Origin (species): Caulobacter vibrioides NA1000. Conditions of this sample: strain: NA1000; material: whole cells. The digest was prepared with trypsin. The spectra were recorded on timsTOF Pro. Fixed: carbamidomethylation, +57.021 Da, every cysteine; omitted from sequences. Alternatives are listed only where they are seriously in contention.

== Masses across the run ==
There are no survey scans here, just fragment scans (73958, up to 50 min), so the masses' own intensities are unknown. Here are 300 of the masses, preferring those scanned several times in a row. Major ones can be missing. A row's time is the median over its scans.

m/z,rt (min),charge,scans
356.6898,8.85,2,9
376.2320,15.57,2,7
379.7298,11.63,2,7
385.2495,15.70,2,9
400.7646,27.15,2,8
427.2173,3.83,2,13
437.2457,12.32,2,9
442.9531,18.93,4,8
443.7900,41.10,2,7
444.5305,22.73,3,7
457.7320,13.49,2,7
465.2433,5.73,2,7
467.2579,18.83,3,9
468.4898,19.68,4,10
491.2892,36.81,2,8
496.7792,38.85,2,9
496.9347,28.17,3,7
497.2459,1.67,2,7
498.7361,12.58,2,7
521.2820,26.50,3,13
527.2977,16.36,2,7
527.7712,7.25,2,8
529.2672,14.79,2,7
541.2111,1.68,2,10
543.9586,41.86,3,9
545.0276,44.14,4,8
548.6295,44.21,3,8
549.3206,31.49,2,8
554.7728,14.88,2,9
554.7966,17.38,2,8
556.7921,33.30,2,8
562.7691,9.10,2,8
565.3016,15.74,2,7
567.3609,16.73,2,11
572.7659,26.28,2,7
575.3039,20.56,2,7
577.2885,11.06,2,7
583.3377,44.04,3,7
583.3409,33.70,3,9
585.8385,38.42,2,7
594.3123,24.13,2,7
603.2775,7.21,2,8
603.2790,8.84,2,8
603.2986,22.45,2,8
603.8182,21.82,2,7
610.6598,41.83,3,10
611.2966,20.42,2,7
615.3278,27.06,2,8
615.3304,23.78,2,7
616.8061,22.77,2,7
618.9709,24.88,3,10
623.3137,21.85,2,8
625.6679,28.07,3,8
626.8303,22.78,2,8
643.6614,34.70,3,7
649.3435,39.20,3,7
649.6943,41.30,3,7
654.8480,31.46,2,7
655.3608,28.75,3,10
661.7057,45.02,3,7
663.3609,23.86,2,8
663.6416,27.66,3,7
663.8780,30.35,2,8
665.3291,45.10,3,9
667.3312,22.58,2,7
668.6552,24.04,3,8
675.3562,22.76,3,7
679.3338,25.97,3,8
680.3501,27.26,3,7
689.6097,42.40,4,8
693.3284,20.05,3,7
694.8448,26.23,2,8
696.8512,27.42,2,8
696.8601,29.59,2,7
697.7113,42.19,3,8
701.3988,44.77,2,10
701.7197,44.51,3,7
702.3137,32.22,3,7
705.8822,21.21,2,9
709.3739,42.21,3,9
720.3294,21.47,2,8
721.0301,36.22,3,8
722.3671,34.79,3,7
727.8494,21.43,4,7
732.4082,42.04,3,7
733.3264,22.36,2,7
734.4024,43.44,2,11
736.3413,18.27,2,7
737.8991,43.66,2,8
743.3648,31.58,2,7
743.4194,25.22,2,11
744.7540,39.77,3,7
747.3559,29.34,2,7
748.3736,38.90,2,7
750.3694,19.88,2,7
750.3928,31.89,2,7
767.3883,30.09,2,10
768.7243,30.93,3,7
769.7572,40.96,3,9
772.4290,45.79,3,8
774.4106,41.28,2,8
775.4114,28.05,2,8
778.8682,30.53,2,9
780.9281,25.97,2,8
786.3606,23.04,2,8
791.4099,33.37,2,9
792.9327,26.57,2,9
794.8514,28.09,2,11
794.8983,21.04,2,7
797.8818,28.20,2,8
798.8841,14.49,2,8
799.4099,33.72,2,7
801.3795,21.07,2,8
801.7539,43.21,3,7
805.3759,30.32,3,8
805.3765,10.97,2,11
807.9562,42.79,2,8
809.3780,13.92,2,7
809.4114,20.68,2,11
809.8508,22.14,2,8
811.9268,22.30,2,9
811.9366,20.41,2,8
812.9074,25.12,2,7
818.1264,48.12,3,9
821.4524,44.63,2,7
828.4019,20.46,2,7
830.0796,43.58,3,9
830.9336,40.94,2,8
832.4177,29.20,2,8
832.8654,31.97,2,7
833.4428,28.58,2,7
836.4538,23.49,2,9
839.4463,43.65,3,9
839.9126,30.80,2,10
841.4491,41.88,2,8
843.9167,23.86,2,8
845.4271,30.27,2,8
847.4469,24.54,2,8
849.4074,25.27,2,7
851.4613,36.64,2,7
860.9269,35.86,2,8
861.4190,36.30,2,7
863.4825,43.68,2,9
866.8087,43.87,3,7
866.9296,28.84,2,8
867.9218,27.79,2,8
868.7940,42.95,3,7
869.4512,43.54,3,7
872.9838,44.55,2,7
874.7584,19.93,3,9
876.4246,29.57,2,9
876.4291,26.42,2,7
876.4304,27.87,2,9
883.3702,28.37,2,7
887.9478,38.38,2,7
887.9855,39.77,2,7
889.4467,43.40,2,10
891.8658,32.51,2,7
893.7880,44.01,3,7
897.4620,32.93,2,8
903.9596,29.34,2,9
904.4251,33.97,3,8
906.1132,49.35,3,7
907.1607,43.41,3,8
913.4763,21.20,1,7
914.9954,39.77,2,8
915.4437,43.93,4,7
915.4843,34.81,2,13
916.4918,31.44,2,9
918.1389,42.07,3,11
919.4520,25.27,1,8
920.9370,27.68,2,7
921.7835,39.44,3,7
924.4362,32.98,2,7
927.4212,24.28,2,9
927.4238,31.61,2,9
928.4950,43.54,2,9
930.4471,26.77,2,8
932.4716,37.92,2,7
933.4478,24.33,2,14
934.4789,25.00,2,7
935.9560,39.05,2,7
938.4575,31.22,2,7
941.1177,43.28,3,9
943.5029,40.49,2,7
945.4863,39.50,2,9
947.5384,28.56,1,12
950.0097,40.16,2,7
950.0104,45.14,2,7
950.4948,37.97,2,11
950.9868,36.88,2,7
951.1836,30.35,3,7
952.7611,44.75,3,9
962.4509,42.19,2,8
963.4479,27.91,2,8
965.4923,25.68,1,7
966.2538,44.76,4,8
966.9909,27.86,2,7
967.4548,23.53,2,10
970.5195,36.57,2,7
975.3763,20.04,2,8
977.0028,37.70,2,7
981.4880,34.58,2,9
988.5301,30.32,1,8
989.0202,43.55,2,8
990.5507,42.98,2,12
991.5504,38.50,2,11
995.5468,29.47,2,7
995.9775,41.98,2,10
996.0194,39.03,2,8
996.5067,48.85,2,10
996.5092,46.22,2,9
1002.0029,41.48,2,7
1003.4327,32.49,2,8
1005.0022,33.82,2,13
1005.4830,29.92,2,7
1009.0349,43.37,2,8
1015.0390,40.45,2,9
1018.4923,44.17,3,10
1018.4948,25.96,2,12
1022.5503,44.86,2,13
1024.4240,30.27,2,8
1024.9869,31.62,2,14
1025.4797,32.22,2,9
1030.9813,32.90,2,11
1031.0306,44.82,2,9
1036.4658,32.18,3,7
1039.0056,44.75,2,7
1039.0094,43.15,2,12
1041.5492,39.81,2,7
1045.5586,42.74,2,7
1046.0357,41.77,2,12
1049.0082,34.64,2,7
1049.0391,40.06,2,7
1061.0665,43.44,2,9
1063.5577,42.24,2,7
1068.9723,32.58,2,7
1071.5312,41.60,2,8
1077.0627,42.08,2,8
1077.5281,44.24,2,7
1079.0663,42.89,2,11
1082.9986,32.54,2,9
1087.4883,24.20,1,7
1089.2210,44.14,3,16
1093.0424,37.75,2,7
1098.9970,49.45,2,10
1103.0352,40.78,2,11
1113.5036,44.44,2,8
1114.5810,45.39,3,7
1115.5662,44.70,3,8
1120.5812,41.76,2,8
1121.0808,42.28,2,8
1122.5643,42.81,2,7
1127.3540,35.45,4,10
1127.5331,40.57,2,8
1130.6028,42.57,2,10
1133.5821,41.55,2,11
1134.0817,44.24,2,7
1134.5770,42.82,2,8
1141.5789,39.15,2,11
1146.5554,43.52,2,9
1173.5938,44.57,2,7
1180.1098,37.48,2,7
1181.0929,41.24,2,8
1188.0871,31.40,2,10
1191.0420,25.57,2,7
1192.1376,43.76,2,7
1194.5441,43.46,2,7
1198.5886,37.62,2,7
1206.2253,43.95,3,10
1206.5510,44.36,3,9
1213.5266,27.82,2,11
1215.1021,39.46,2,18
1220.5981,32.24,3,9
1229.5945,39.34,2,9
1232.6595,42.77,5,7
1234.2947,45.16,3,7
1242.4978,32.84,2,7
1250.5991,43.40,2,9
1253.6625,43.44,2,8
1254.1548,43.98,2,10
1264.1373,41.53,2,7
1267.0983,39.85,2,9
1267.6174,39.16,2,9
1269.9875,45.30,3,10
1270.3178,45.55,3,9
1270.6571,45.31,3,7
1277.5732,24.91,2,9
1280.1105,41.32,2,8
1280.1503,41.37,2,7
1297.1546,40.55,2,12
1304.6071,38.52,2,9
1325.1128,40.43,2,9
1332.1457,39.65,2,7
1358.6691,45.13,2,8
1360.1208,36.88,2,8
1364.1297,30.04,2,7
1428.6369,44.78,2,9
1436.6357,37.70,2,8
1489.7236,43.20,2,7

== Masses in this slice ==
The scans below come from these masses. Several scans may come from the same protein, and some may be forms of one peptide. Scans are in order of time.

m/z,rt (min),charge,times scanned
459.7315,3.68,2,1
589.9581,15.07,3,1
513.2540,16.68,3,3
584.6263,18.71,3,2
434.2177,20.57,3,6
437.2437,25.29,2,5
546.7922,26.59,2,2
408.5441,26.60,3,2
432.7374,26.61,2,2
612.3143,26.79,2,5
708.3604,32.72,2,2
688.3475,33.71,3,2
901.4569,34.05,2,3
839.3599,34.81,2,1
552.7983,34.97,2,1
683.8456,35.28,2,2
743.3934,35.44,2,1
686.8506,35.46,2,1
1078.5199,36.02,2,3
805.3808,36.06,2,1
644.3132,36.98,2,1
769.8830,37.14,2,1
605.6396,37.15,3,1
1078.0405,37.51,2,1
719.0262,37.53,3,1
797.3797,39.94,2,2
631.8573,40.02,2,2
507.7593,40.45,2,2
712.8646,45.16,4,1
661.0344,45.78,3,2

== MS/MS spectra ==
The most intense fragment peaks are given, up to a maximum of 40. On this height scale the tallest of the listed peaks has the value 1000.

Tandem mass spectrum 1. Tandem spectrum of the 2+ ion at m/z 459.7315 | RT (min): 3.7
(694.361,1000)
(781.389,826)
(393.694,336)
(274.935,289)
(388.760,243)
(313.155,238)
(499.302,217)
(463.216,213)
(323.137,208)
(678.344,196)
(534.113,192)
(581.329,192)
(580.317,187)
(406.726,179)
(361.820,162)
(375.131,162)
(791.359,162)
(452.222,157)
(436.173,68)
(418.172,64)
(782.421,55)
Suggested sequence: HSNKYNR 99%
From: UDP-galactopyranose mutase (CCNA_00465, A0A0H3C4Q9)
Marked peaks: 452.222: y3, 580.317: y4, 694.361: y5, 781.389: y6

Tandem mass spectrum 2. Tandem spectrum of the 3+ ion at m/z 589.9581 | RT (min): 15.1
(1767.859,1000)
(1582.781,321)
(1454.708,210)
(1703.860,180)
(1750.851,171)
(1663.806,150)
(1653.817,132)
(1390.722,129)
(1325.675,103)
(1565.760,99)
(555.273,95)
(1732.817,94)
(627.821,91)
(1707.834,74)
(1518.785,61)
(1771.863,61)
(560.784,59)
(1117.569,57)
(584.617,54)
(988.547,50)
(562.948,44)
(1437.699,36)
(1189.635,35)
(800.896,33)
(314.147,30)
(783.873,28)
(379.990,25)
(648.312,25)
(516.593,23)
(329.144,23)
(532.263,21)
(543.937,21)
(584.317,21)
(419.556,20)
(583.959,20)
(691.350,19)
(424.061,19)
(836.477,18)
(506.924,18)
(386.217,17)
Suggested sequence: NAQEAHEAIRPTAM[Oxidation]GR 99%
From: DNA topoisomerase 1 (topA, A0A0H3CA12)
Marked peaks: 314.147: b3, 329.144: internal-AQE, 386.217: y4-CH4SO, 560.784: b10 2+, 583.959: p-H2O 3+, 584.317: y6-CH4SO, 627.821: y11 2+, 648.312: y6, 988.547: y9, 1117.569: y10, 1325.675: y12, 1390.722: y13-CH4SO, 1437.699: y13-NH3, 1454.708: y13, 1518.785: y14-CH4SO, 1565.760: y14-NH3, 1582.781: y14, 1653.817: y15, 1767.859: p

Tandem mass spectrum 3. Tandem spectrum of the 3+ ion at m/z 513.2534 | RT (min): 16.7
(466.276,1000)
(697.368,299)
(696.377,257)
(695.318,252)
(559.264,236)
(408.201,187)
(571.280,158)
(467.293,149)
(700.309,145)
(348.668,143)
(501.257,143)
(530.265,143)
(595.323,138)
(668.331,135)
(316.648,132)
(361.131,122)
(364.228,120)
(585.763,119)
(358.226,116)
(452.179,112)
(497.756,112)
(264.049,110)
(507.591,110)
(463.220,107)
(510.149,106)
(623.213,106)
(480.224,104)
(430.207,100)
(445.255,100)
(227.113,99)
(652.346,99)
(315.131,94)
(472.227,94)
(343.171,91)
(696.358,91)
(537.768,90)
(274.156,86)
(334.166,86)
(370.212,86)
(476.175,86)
Suggested sequence: SRADQHFTEPPPR 90%
From: DNA topoisomerase 1 (topA, A0A0H3CA12)
Marked peaks: 227.113: b2-NH3, 315.131: internal-ADQ, 343.171: internal-RAD, 430.207: b4, 463.220: b8-H2O 2+, 466.276: y4, 472.227: b8 2+, 595.323: y5, 695.318: b6, 696.358: y6

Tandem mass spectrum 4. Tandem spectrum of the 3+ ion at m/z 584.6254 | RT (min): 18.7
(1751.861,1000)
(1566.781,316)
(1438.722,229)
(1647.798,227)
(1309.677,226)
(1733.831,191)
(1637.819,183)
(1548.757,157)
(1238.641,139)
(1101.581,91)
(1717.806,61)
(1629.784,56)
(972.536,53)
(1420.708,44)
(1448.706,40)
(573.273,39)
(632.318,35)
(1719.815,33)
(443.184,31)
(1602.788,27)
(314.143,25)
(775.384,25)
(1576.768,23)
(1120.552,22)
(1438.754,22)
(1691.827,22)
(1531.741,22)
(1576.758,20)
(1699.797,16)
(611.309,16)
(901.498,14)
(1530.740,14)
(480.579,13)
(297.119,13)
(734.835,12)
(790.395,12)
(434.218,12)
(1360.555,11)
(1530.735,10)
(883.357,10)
Compared with scan 2, the neutral mass is about 16.00 Da lighter. Shared peaks include that scan's b3. Shifted by that mass: scan 2's y6 to 632.318, y9 to 972.536, y10 to 1101.581, y12 to 1309.677, y13 to 1438.722.
Suggested sequence: NAQEAHEAIRPTAMGR 99%
From: DNA topoisomerase 1 (topA, A0A0H3CA12)
Marked peaks: 297.119: b3-NH3, 314.143: b3, 434.218: y4, 443.184: b4, 611.309: y11-NH3 2+, 632.318: y6, 775.384: y14-NH3 2+, 901.498: y8, 972.536: y9, 1101.581: y10, 1120.552: b10, 1238.641: y11, 1309.677: y12, 1420.708: y13-H2O, 1438.722: y13, 1548.757: y14-H2O, 1566.781: y14, 1637.819: y15, 1751.861: p

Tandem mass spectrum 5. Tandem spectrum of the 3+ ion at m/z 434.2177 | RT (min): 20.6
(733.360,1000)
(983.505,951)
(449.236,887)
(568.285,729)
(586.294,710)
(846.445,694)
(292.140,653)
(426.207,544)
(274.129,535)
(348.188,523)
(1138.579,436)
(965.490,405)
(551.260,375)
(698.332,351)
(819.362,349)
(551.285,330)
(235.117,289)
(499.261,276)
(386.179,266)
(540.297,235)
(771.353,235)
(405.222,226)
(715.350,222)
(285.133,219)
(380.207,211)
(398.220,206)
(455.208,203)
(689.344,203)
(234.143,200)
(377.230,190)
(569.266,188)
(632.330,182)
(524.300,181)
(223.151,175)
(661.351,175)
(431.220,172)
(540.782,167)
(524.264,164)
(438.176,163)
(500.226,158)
Suggested sequence: YGPHIFHTNSK 99%
From: UDP-galactopyranose mutase (CCNA_00465, A0A0H3C4Q9)
Marked peaks: 234.143: y2, 235.117: internal-PH, 285.133: y5-NH3 2+, 292.140: internal-GPH, 348.188: y3, 386.179: internal-FHT, 398.220: internal-HIF, 405.222: internal-GPHI, 431.220: y4-H2O, 449.236: y4, 455.208: b4, 500.226: internal-FHTN, 540.782: y9 2+, 568.285: b5, 569.266: y5-NH3, 586.294: y5, 632.330: internal-PHIFH, 715.350: b6, 733.360: y6, 846.445: y7, 965.490: y8-H2O, 983.505: y8

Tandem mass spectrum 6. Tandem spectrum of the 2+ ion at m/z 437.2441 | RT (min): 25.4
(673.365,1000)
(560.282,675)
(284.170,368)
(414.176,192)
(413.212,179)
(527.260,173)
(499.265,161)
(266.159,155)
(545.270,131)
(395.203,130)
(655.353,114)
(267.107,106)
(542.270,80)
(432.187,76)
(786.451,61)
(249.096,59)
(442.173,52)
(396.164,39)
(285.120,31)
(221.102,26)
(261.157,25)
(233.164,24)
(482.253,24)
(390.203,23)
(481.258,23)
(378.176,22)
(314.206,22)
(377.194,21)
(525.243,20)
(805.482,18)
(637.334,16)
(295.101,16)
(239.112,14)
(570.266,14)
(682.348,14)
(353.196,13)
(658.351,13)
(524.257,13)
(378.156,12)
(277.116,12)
Suggested sequence: SLLFEHK 99%
From: UDP-galactopyranose mutase (CCNA_00465, A0A0H3C4Q9)
Marked peaks: 233.164: internal-LF-CO, 239.112: internal-EH-CO, 249.096: internal-EH-H2O, 261.157: internal-LF, 266.159: y2-H2O, 267.107: internal-EH, 277.116: internal-FE, 284.170: y2, 314.206: b3, 390.203: internal-LFE, 395.203: y3-H2O, 396.164: internal-FEH-H2O, 413.212: y3, 414.176: internal-FEH, 527.260: internal-LFEH, 542.270: y4-H2O, 560.282: y4, 655.353: y5-H2O, 673.365: y5, 786.451: y6

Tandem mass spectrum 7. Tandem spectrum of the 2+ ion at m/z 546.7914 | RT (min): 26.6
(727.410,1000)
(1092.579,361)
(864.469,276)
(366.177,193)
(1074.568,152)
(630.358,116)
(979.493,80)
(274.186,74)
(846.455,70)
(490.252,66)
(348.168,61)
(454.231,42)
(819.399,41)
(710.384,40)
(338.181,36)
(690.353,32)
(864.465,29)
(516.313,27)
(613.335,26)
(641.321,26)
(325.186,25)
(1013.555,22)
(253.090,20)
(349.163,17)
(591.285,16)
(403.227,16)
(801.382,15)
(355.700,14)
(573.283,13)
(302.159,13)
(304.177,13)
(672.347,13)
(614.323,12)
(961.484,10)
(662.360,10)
Suggested sequence: LDHPNIEVR 99%
From: UDP-galactopyranose mutase (CCNA_00465, A0A0H3C4Q9)
Marked peaks: 274.186: y2, 325.186: internal-PNI, 338.181: a3, 348.168: b3-H2O, 349.163: internal-HPN, 366.177: b3, 403.227: y3, 454.231: internal-PNIE, 490.252: y8 2+, 516.313: y4, 613.335: y5-NH3, 630.358: y5, 662.360: a6, 672.347: b6-H2O, 690.353: b6, 710.384: y6-NH3, 727.410: y6, 801.382: b7-H2O, 819.399: b7, 846.455: y7-H2O, 864.469: y7, 961.484: y8-H2O, 979.493: y8, 1092.579: p

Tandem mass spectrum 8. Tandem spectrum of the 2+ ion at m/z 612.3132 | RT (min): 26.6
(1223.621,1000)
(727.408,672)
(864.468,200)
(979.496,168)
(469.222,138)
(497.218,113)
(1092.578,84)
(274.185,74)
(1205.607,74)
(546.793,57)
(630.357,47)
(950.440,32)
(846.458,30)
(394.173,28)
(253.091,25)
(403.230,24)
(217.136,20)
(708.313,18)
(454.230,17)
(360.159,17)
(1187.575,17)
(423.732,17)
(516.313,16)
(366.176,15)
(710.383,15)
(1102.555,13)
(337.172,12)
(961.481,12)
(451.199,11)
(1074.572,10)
Relative to scan 7, this peptide measures about 131.04 Da heavier. Shared peaks include scan 7's y2, y3, y4, y5, y6, y7 and y8. Moved by the same mass: scan 7's b3 to 497.218 (b4 here), b7 to 950.440 (b8 here).
Suggested sequence: MLDHPNIEVR 99%
From: UDP-galactopyranose mutase (CCNA_00465, A0A0H3C4Q9)
Marked peaks: 217.136: a2, 253.091: internal-DH, 274.185: y2, 360.159: b3, 366.176: internal-LDH, 403.230: y3, 423.732: y7-H2O 2+, 454.230: internal-PNIE, 469.222: a4, 497.218: b4, 516.313: y4, 546.793: y9 2+, 630.357: y5, 708.313: b6, 710.383: y6-NH3, 727.408: y6, 846.458: y7-H2O, 864.468: y7, 950.440: b8, 961.481: y8-H2O, 979.496: y8, 1074.572: y9-H2O, 1092.578: y9, 1223.621: p

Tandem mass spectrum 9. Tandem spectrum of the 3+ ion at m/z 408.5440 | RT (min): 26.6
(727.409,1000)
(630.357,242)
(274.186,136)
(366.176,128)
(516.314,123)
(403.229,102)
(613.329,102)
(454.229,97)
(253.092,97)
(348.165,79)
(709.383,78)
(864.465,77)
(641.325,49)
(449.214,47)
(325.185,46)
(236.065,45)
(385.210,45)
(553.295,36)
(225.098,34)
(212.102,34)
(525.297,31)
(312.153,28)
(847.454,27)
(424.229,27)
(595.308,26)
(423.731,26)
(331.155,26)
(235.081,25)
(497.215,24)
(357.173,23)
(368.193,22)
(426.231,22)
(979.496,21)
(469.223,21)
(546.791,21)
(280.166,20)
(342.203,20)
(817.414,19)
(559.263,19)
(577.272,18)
The same neutral mass as scan 8, at another charge and at about the same time. The peaks in common include that scan's y2, y3, y4, y5, y6, y7, y8 and y9 2+.
Suggested sequence: MLDHPNIEVR 99%
From: UDP-galactopyranose mutase (CCNA_00465, A0A0H3C4Q9)
Marked peaks: 212.102: internal-PN, 225.098: internal-DH-CO, 253.092: internal-DH, 274.186: y2, 325.185: internal-PNI, 342.203: internal-IEV, 357.173: internal-NIE, 366.176: internal-LDH, 403.229: y3, 423.731: y7-H2O 2+, 424.229: y7-NH3 2+, 454.229: internal-PNIE, 469.223: a4, 497.215: b4, 516.314: y4, 546.791: y9 2+, 553.295: internal-PNIEV, 613.329: y5-NH3, 630.357: y5, 727.409: y6, 864.465: y7, 979.496: y8

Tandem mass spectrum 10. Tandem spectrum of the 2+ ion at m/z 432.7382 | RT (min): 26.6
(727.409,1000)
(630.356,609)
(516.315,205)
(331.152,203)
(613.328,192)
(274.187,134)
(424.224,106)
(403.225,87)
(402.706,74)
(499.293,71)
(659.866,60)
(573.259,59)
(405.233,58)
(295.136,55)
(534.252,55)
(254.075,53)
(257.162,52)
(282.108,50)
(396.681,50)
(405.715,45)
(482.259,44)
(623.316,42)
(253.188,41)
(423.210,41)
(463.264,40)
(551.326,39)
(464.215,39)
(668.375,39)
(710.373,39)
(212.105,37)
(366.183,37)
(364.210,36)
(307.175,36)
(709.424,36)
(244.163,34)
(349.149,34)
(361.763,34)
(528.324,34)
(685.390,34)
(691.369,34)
Compared with scan 7, this peptide measures about 228.11 Da lighter. Recurring here: scan 7's y2, y3, y4, y5 and y6.
Suggested sequence: HPNIEVR 99%
From: UDP-galactopyranose mutase (CCNA_00465, A0A0H3C4Q9)
Marked peaks: 257.162: y2-NH3, 274.187: y2, 331.152: b3-H2O, 364.210: y6 2+, 403.225: y3, 424.224: p-NH3 2+, 516.315: y4, 613.328: y5-NH3, 630.356: y5, 727.409: y6

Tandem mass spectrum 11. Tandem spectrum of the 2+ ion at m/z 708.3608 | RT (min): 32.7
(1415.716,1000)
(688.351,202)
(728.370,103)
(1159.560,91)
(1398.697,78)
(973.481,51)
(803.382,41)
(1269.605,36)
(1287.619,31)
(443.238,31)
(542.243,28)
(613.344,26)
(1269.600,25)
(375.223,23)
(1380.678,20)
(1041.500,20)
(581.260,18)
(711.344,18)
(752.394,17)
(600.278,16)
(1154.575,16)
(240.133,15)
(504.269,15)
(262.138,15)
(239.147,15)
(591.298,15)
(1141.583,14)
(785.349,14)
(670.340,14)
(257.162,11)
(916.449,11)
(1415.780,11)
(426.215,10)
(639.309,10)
Suggested sequence: KQWGLDPSELDK 99%
From: UDP-galactopyranose mutase (CCNA_00465, A0A0H3C4Q9)
Marked peaks: 239.147: b2-H2O, 240.133: b2-NH3, 257.162: b2, 262.138: y2, 375.223: y3, 426.215: b3-NH3, 443.238: b3, 504.269: y4, 542.243: internal-PSELD, 591.298: y5, 613.344: b5, 670.340: y6-H2O, 688.351: y6, 711.344: b6-NH3, 728.370: b6, 803.382: y7, 916.449: y8, 973.481: y9, 1041.500: b9, 1154.575: b10, 1159.560: y10, 1269.605: b11, 1287.619: y11, 1415.716: p

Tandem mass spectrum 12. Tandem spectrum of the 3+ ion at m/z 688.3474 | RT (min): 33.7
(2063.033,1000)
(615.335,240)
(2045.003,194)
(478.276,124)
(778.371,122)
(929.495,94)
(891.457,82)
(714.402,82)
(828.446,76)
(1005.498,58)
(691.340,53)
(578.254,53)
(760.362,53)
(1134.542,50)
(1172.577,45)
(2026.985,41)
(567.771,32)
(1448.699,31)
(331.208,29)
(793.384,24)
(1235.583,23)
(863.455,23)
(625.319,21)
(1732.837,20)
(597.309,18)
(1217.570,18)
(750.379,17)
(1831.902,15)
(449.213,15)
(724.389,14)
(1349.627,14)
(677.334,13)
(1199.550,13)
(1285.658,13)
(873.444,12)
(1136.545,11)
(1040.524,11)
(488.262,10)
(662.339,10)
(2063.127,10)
Suggested sequence: RYEELSLNETNVHFVGR 99%
From: UDP-galactopyranose mutase (CCNA_00465, A0A0H3C4Q9)
Marked peaks: 331.208: y3, 449.213: b3, 478.276: y4, 567.771: b9 2+, 578.254: b4, 615.335: y5, 691.340: b5, 714.402: y6, 750.379: a6, 760.362: b6-H2O, 778.371: b6, 793.384: b13 2+, 828.446: y7, 863.455: a7, 873.444: b7-H2O, 891.457: b7, 929.495: y8, 1005.498: b8, 1040.524: y9-H2O, 1134.542: b9, 1172.577: y10, 1217.570: b10-H2O, 1235.583: b10, 1285.658: y11, 1349.627: b11, 1448.699: b12, 1732.837: b14, 1831.902: b15, 2063.033: p

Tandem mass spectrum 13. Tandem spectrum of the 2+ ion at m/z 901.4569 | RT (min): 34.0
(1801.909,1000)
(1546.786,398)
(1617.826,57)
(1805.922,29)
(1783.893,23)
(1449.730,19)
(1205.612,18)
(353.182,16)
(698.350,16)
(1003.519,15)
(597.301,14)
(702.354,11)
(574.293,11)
Suggested sequence: SPAPPFTTSTLQQEAAR 99%
From: DNA topoisomerase 1 (topA, A0A0H3CA12)
Marked peaks: 353.182: b4, 574.293: y5, 597.301: b6, 698.350: b7, 702.354: y6, 1003.519: y9, 1205.612: y11, 1449.730: y13, 1546.786: y14, 1617.826: y15, 1801.909: p

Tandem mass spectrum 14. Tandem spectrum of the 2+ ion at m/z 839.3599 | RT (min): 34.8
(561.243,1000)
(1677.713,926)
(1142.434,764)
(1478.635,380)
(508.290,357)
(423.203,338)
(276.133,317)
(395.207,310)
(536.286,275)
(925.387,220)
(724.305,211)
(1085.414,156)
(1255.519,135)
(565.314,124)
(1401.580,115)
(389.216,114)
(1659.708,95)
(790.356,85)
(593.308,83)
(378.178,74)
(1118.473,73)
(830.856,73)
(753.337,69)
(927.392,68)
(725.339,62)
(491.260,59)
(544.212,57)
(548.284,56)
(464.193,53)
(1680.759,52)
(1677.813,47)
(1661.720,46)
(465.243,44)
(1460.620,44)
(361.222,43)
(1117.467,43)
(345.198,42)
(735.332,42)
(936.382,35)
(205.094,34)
Suggested sequence: FGAFIGCSNYPECR 99%
From: DNA topoisomerase 1 (topA, A0A0H3CA12)
Marked peaks: 205.094: b2, 276.133: b3, 389.216: internal-GAFI, 395.207: a4, 423.203: b4, 464.193: y3, 508.290: a5, 536.286: b5, 544.212: y4-NH3, 561.243: y4, 565.314: a6, 593.308: b6, 724.305: y5, 725.339: a7, 735.332: b7-H2O, 753.337: b7, 830.856: p-NH3 2+, 925.387: y7, 1085.414: y8, 1117.467: b10, 1142.434: y9, 1255.519: y10, 1677.713: p

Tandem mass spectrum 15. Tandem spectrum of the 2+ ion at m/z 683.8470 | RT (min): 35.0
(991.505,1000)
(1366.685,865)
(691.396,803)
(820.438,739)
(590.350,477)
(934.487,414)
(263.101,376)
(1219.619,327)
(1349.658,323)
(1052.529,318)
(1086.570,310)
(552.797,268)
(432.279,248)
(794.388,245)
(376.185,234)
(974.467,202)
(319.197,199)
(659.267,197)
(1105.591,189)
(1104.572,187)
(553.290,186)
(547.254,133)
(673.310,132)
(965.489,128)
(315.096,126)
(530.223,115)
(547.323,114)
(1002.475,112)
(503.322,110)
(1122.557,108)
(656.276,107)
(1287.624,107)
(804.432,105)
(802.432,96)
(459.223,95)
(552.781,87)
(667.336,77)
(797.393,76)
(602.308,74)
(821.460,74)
Suggested sequence: FDLGNETSALTAK 99%
From: DNA topoisomerase 1 (topA, A0A0H3CA12)
Marked peaks: 263.101: b2, 319.197: y3, 376.185: b3, 432.279: y4, 459.223: y9-NH3 2+, 503.322: y5, 530.223: b5-NH3, 547.254: b5, 552.797: y11 2+, 590.350: y6, 659.267: b6-NH3, 691.396: y7, 802.432: y8-H2O, 820.438: y8, 934.487: y9, 974.467: y10-NH3, 991.505: y10, 1086.570: y11-H2O, 1104.572: y11, 1219.619: y12, 1366.685: p

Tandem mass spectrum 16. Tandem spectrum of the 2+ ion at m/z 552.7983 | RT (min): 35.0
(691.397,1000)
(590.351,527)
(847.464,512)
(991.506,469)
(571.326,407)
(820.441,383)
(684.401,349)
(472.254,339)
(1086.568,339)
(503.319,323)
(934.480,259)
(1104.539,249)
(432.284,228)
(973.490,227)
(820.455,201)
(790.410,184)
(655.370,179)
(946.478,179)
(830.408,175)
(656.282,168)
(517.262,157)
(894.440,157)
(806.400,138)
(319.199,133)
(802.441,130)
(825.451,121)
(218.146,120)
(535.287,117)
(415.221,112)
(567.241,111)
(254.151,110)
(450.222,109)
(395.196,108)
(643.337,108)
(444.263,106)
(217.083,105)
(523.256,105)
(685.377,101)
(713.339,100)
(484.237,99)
Against scan 15, the neutral mass is about 262.10 Da lighter. Recurring here: scan 15's y3, y4, y5, y6, y7, y8, y9 and y10.
Suggested sequence: LGNETSALTAK 99%
From: DNA topoisomerase 1 (topA, A0A0H3CA12)
Marked peaks: 319.199: y3, 432.284: y4, 503.319: y5, 590.351: y6, 656.282: b7-NH3, 691.397: y7, 820.441: y8, 934.480: y9, 973.490: y10-H2O, 991.506: y10

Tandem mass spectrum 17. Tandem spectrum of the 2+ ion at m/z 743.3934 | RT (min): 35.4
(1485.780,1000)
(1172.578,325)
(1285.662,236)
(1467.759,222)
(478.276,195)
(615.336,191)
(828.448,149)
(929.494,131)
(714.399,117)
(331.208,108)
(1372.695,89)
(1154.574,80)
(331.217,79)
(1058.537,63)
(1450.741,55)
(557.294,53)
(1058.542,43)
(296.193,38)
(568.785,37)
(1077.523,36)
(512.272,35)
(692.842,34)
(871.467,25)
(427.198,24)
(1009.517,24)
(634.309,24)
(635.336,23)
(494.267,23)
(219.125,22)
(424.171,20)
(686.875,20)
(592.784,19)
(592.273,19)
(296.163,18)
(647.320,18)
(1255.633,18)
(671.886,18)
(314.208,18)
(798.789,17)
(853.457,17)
Against scan 12, this peptide measures about 577.25 Da lighter. Shared peaks include that scan's y3, y4, y5, y6, y7, y8, y10 and y11. Shifted by that mass: scan 12's b7 to 314.208 (b3 here), b9 to 557.294 (b5 here).
Suggested sequence: LSLNETNVHFVGR 99%
From: UDP-galactopyranose mutase (CCNA_00465, A0A0H3C4Q9)
Marked peaks: 296.193: b3-H2O, 314.208: b3, 331.208: y3, 478.276: y4, 557.294: b5, 615.336: y5, 714.399: y6, 828.448: y7, 929.494: y8, 1058.537: y9, 1154.574: y10-H2O, 1172.578: y10, 1285.662: y11, 1372.695: y12, 1485.780: p

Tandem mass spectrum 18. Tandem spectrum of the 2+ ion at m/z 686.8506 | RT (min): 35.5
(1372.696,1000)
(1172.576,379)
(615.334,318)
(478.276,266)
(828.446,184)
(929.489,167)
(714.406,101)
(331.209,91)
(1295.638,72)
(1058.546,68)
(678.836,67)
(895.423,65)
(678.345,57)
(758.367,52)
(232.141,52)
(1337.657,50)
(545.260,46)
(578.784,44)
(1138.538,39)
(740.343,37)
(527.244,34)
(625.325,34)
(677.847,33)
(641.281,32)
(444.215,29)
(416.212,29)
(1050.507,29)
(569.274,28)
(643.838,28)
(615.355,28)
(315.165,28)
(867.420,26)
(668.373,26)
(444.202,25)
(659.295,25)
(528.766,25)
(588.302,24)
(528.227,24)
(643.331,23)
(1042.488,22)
Against scan 17, this peptide measures about 113.09 Da lighter. The peaks in common include that scan's y3, y4, y5, y6, y7, y8, y9 and y10. Moved by the same mass: scan 17's b5 to 444.215 (b4 here).
Suggested sequence: SLNETNVHFVGR 99%
From: UDP-galactopyranose mutase (CCNA_00465, A0A0H3C4Q9)
Marked peaks: 232.141: y2, 315.165: b3, 331.209: y3, 416.212: a4, 444.215: b4, 478.276: y4, 527.244: b5-H2O, 528.227: b5-NH3, 545.260: b5, 615.334: y5, 641.281: b6-H2O, 643.331: y11 2+, 643.838: y11 2+ iso1, 659.295: b6, 677.847: p-H2O 2+, 678.345: p-NH3 2+, 714.406: y6, 740.343: b7-H2O, 758.367: b7, 828.446: y7, 895.423: b8, 929.489: y8, 1042.488: b9, 1058.546: y9, 1172.576: y10, 1372.696: p

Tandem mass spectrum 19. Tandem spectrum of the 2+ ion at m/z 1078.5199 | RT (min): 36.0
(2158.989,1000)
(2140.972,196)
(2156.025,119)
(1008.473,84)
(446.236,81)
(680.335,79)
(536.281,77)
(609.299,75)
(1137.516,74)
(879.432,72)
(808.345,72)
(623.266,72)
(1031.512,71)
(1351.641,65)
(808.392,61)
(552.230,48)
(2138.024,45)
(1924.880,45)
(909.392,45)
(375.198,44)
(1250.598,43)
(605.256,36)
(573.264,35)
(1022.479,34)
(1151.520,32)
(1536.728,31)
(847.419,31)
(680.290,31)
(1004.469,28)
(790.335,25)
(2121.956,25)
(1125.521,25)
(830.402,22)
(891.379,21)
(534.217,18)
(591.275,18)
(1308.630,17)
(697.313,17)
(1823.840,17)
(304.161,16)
Suggested sequence: EFQSVGTVNYPSPDVPYTR 90%
From: UDP-galactopyranose mutase (CCNA_00465, A0A0H3C4Q9)
Marked peaks: 536.281: y4, 573.264: b5-H2O, 591.275: b5, 830.402: b8-H2O, 847.419: y7, 1031.512: y9, 1125.521: b10, 1308.630: y11, 2156.025: p

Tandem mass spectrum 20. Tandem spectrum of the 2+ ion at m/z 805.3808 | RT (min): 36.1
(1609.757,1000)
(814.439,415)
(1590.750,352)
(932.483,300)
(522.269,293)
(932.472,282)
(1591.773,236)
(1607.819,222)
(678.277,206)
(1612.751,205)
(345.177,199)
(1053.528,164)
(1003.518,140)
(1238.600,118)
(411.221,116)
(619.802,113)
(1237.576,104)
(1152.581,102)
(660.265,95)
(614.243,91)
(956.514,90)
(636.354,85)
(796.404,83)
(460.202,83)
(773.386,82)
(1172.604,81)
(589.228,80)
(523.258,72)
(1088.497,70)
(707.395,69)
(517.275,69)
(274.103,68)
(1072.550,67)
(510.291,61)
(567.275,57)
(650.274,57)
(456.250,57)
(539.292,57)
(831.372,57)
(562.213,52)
Suggested sequence: TDGVSM[Oxidation]APEAIFEAR 90%
From: DNA topoisomerase 1 (topA, A0A0H3CA12)
Marked peaks: 274.103: b3, 411.221: internal-PEAI, 460.202: b5, 522.269: y4, 567.275: y10-NH3 2+, 589.228: b6-H2O, 660.265: b7-H2O, 678.277: b7, 932.483: y8, 1003.518: y9, 1088.497: b11, 1237.576: y11, 1609.757: p

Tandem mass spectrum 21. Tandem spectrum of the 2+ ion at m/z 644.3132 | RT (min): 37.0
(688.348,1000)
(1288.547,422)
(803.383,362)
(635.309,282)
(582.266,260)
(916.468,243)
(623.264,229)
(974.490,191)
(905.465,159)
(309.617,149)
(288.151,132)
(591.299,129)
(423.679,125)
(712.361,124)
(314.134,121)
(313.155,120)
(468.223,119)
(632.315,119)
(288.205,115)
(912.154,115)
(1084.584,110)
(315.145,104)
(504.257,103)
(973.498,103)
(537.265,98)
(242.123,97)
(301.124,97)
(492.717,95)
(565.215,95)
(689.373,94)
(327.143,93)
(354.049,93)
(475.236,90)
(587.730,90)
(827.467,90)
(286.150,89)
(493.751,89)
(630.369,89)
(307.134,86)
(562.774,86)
Against scan 11, this peptide measures about 128.10 Da lighter. The peaks in common include that scan's y4, y5, y6, y7, y8 and y9. Moved by the same mass: scan 11's b3 to 315.145 (b2 here).
Suggested sequence: QWGLDPSELDK 99%
From: UDP-galactopyranose mutase (CCNA_00465, A0A0H3C4Q9)
Marked peaks: 314.134: internal-PSE, 315.145: b2, 468.223: b4-NH3, 504.257: y4, 582.266: b5-H2O, 591.299: y5, 635.309: p-H2O 2+, 688.348: y6, 803.383: y7, 916.468: y8, 973.498: y9

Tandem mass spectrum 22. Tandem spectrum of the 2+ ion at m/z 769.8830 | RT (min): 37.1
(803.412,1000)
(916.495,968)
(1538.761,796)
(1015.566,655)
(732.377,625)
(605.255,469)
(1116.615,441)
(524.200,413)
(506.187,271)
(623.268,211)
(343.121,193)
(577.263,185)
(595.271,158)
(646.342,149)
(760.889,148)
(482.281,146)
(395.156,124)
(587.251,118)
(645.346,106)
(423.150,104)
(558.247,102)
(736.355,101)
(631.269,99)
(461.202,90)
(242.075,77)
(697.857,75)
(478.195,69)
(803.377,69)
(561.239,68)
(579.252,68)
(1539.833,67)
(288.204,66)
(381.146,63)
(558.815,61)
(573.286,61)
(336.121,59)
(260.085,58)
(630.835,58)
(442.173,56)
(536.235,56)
Suggested sequence: GSDYTVLASYGHIR 99%
From: DNA topoisomerase 1 (topA, A0A0H3CA12)
Marked peaks: 242.075: b3-H2O, 260.085: b3, 288.204: y2, 395.156: a4, 423.150: b4, 482.281: y4, 506.187: b5-H2O, 524.200: b5, 558.815: y10 2+, 595.271: a6, 605.255: b6-H2O, 623.268: b6, 645.346: y5, 697.857: y12 2+, 732.377: y6, 736.355: b7, 760.889: p-H2O 2+, 803.412: y7, 916.495: y8, 1015.566: y9, 1116.615: y10, 1538.761: p

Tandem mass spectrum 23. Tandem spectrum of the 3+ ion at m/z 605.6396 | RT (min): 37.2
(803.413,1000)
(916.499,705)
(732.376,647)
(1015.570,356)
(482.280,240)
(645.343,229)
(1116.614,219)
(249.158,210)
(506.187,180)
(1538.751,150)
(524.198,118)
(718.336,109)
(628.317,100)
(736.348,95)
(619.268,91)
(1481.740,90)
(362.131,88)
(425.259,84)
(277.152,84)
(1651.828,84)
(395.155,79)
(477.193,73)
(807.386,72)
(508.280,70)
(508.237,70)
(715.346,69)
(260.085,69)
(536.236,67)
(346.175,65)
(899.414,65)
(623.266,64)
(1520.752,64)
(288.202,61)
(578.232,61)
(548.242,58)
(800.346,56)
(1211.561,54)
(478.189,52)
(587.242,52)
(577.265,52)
Against scan 22, this peptide measures about 276.15 Da heavier. The peaks in common include that scan's y2, y4, y5, y6, y7, y8, y9 and y10. Shifted by that mass: scan 22's b3 to 536.236 (b5 here), b5 to 800.346 (b7 here), b6 to 899.414 (b8 here).
Suggested sequence: YLGSDYTVLASYGHIR 99%
From: DNA topoisomerase 1 (topA, A0A0H3CA12)
Marked peaks: 249.158: a2, 260.085: internal-GSD, 277.152: b2, 288.202: y2, 425.259: y3, 482.280: y4, 508.237: a5, 508.280: y9 2+, 536.236: b5, 628.317: y5-NH3, 645.343: y5, 715.346: y6-NH3, 732.376: y6, 800.346: b7, 803.413: y7, 899.414: b8, 916.499: y8, 1015.570: y9, 1116.614: y10, 1481.740: y13, 1520.752: y14-H2O, 1538.751: y14, 1651.828: y15

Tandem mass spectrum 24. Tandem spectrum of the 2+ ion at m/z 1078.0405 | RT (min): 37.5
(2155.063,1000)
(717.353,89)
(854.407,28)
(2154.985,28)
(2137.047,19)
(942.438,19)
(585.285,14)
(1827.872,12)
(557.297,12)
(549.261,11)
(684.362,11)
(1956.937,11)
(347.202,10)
Suggested sequence: VVEEGAVEEVFLHPASDTAR 90%
From: Methionine import ATP-binding protein MetN (metN, Q9A502)
Marked peaks: 347.202: y3, 549.261: y5, 585.285: b6, 684.362: b7, 717.353: y7, 854.407: y8, 942.438: b9, 1827.872: y17, 1956.937: y18, 2155.063: p

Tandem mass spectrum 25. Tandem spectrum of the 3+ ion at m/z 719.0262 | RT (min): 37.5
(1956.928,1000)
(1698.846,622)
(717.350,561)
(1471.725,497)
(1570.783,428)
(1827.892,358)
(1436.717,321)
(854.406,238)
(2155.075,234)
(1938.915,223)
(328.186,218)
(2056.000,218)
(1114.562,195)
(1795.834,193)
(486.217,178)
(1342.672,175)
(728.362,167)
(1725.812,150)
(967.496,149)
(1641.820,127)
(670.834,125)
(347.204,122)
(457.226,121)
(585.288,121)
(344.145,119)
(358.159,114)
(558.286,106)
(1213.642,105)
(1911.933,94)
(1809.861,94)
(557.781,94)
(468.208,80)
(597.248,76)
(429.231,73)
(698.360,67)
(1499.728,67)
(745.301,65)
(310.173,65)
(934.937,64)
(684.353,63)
The same neutral mass as scan 24, in a different charge state and at about the same time. Recurring here: that scan's b6, b7, y3, y7, y8, y17 and y18.
Suggested sequence: VVEEGAVEEVFLHPASDTAR 99%
From: Methionine import ATP-binding protein MetN (metN, Q9A502)
Marked peaks: 310.173: b3-H2O, 328.186: b3, 347.204: y3, 358.159: internal-VEE, 429.231: a4, 457.226: b4, 557.781: y10 2+, 558.286: y10 2+ iso1, 585.288: b6, 684.353: b7, 717.350: y7, 854.406: y8, 967.496: y9, 1114.562: y10, 1213.642: y11, 1342.672: y12, 1471.725: y13, 1570.783: y14, 1641.820: y15, 1698.846: y16, 1809.861: y17-H2O, 1827.892: y17, 1938.915: y18-H2O, 1956.928: y18, 2056.000: y19, 2155.075: p

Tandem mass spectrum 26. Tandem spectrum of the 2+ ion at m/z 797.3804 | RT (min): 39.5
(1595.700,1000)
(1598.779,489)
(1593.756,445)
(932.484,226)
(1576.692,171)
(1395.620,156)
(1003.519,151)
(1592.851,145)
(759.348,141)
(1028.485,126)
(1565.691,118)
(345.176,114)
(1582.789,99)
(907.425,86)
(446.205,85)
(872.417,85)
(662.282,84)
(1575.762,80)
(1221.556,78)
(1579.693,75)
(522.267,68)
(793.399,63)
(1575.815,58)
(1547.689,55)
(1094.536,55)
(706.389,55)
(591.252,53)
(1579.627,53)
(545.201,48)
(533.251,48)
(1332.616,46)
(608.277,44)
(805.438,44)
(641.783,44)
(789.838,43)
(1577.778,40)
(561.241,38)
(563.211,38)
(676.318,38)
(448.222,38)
Against scan 20, this peptide measures about 16.00 Da lighter. The peaks in common include scan 20's y4, y8 and y9. Shifted by that mass: scan 20's b7 to 662.282.
Suggested sequence: TDGVSMAPEAIFEAR 90%
From: DNA topoisomerase 1 (topA, A0A0H3CA12)
Marked peaks: 522.267: y4, 662.282: b7, 706.389: y6, 932.484: y8, 1003.519: y9, 1593.756: p

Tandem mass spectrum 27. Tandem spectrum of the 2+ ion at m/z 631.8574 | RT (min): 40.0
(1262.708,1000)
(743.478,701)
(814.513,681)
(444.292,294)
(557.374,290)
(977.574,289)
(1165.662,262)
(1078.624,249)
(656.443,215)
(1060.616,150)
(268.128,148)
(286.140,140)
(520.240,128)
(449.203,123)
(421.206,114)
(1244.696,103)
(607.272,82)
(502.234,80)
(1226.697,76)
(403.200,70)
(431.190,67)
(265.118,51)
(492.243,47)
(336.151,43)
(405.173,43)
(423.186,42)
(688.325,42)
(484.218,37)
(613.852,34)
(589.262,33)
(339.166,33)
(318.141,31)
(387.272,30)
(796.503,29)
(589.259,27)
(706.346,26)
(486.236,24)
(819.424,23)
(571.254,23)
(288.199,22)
Suggested sequence: PSTYASVLGVLR 99%
From: DNA topoisomerase 1 (topA, A0A0H3CA12)
Marked peaks: 265.118: internal-TY, 268.128: b3-H2O, 286.140: b3, 288.199: y2, 387.272: y3, 421.206: a4, 423.186: internal-STYA, 431.190: b4-H2O, 444.292: y4, 449.203: b4, 492.243: a5, 502.234: b5-H2O, 520.240: b5, 557.374: y5, 589.262: b6-H2O, 607.272: b6, 656.443: y6, 688.325: b7-H2O, 706.346: b7, 743.478: y7, 796.503: y8-H2O, 814.513: y8, 819.424: b8, 977.574: y9, 1060.616: y10-H2O, 1078.624: y10, 1165.662: y11, 1262.708: p

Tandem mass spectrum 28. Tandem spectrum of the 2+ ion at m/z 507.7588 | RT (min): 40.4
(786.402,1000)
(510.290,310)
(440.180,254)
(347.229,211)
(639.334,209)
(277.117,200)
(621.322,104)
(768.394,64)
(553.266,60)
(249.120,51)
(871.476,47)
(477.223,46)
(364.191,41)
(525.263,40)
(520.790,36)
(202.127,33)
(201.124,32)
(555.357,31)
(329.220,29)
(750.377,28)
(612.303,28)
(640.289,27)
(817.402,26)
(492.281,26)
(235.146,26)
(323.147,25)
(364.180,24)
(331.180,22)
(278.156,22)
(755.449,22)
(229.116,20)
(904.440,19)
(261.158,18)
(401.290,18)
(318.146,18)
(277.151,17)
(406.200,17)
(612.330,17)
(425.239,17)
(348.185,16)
Suggested sequence: DIFEYLSK 99%
From: UDP-galactopyranose mutase (CCNA_00465, A0A0H3C4Q9)
Marked peaks: 201.124: a2, 229.116: b2, 261.158: internal-IF, 277.117: internal-FE, 329.220: y3-H2O, 347.229: y3, 406.200: internal-EYL, 440.180: internal-FEY, 492.281: y4-H2O, 510.290: y4, 553.266: internal-IFEY, 621.322: y5-H2O, 639.334: y5, 768.394: y6-H2O, 786.402: y6

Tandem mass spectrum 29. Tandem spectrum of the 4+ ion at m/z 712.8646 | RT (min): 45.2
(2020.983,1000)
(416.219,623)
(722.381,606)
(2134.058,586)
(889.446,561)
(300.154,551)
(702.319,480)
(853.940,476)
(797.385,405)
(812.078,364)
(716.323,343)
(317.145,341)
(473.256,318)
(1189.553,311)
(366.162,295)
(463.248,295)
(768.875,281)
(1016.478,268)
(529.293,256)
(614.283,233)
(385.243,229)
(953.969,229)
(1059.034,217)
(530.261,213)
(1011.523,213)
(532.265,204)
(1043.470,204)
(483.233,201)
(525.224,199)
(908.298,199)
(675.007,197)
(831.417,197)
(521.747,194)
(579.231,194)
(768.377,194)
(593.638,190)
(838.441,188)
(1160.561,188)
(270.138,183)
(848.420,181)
Suggested sequence: TTNVLDALNEALGPHIFPDKGDGSNPR 99%
From: DNA topoisomerase 1 (topA, A0A0H3CA12)
Marked peaks: 300.154: internal-LDA, 317.145: b3, 416.219: b4, 521.747: y10 2+, 529.293: b5, 530.261: y5, 702.319: y7, 768.875: y14 2+, 797.385: y15 2+, 853.940: y16 2+, 889.446: y17 2+, 953.969: y18 2+, 1059.034: y20-NH3 2+, 1160.561: y22 2+, 1189.553: y11, 2020.983: y19, 2134.058: y20

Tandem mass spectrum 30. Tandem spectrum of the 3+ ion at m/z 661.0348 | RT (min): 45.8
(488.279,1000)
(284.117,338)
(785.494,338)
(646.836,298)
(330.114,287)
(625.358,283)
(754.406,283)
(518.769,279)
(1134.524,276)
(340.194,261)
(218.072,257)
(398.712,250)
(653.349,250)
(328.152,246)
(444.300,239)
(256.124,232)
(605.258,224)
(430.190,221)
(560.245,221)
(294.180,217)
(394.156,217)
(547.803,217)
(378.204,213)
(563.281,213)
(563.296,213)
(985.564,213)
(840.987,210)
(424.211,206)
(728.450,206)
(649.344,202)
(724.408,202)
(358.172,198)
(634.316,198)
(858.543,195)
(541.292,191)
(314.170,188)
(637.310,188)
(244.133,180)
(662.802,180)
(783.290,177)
Suggested sequence: GKDPAAITLEEALALIAER 90%
From: DNA topoisomerase 1 (topA, A0A0H3CA12)
Marked peaks: 314.170: internal-EAL, 358.172: y3-NH3, 488.279: y4, 563.296: b11 2+, 646.836: b13-NH3 2+, 653.349: b7, 754.406: b8, 785.494: y7, 840.987: y16 2+, 985.564: y9

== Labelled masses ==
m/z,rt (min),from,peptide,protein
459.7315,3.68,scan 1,HSNKYNR,UDP-galactopyranose mutase (A0A0H3C4Q9)
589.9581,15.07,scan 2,NAQEAHEAIRPTAM[Oxidation]GR,topA
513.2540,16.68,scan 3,SRADQHFTEPPPR,topA
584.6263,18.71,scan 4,NAQEAHEAIRPTAMGR,topA
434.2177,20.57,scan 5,YGPHIFHTNSK,UDP-galactopyranose mutase (A0A0H3C4Q9)
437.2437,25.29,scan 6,SLLFEHK,UDP-galactopyranose mutase (A0A0H3C4Q9)
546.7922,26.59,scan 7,LDHPNIEVR,UDP-galactopyranose mutase (A0A0H3C4Q9)
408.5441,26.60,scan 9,MLDHPNIEVR,UDP-galactopyranose mutase (A0A0H3C4Q9)
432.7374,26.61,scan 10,HPNIEVR,UDP-galactopyranose mutase (A0A0H3C4Q9)
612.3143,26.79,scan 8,MLDHPNIEVR,UDP-galactopyranose mutase (A0A0H3C4Q9)
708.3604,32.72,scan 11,KQWGLDPSELDK,UDP-galactopyranose mutase (A0A0H3C4Q9)
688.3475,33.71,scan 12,RYEELSLNETNVHFVGR,UDP-galactopyranose mutase (A0A0H3C4Q9)
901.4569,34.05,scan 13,SPAPPFTTSTLQQEAAR,topA
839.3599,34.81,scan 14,FGAFIGCSNYPECR,topA
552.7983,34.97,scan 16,LGNETSALTAK,topA
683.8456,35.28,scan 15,FDLGNETSALTAK,topA
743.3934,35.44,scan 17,LSLNETNVHFVGR,UDP-galactopyranose mutase (A0A0H3C4Q9)
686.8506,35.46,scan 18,SLNETNVHFVGR,UDP-galactopyranose mutase (A0A0H3C4Q9)
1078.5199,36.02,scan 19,EFQSVGTVNYPSPDVPYTR,UDP-galactopyranose mutase (A0A0H3C4Q9)
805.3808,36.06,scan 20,TDGVSM[Oxidation]APEAIFEAR,topA
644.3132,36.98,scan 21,QWGLDPSELDK,UDP-galactopyranose mutase (A0A0H3C4Q9)
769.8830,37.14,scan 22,GSDYTVLASYGHIR,topA
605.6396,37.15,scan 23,YLGSDYTVLASYGHIR,topA
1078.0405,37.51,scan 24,VVEEGAVEEVFLHPASDTAR,metN
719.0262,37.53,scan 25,VVEEGAVEEVFLHPASDTAR,metN
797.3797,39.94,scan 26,TDGVSMAPEAIFEAR,topA
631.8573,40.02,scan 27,PSTYASVLGVLR,topA
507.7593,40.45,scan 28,DIFEYLSK,UDP-galactopyranose mutase (A0A0H3C4Q9)
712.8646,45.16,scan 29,TTNVLDALNEALGPHIFPDKGDGSNPR,topA
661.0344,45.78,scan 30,GKDPAAITLEEALALIAER,topA

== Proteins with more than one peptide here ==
- Scans 1, 5, 6, 7, 8, 9, 10, 11, 12, 17, 18, 19, 21 and 28: 13 peptides of UDP-galactopyranose mutase (CCNA_00465, A0A0H3C4Q9). These scans cover residues 60-78, 161-172, 208-217, 227-233, 255-261, 267-285 and 328-344 of its 370 residues.
- Scans 2, 3, 4, 13, 14, 15, 16, 20, 22, 23, 26, 27, 29 and 30: 12 peptides of DNA topoisomerase 1 (topA, A0A0H3CA12). These scans cover residues 18-33, 221-233, 254-270, 305-319, 344-359, 452-464, 482-493, 571-597, 614-627 and 812-830 of its 899 residues.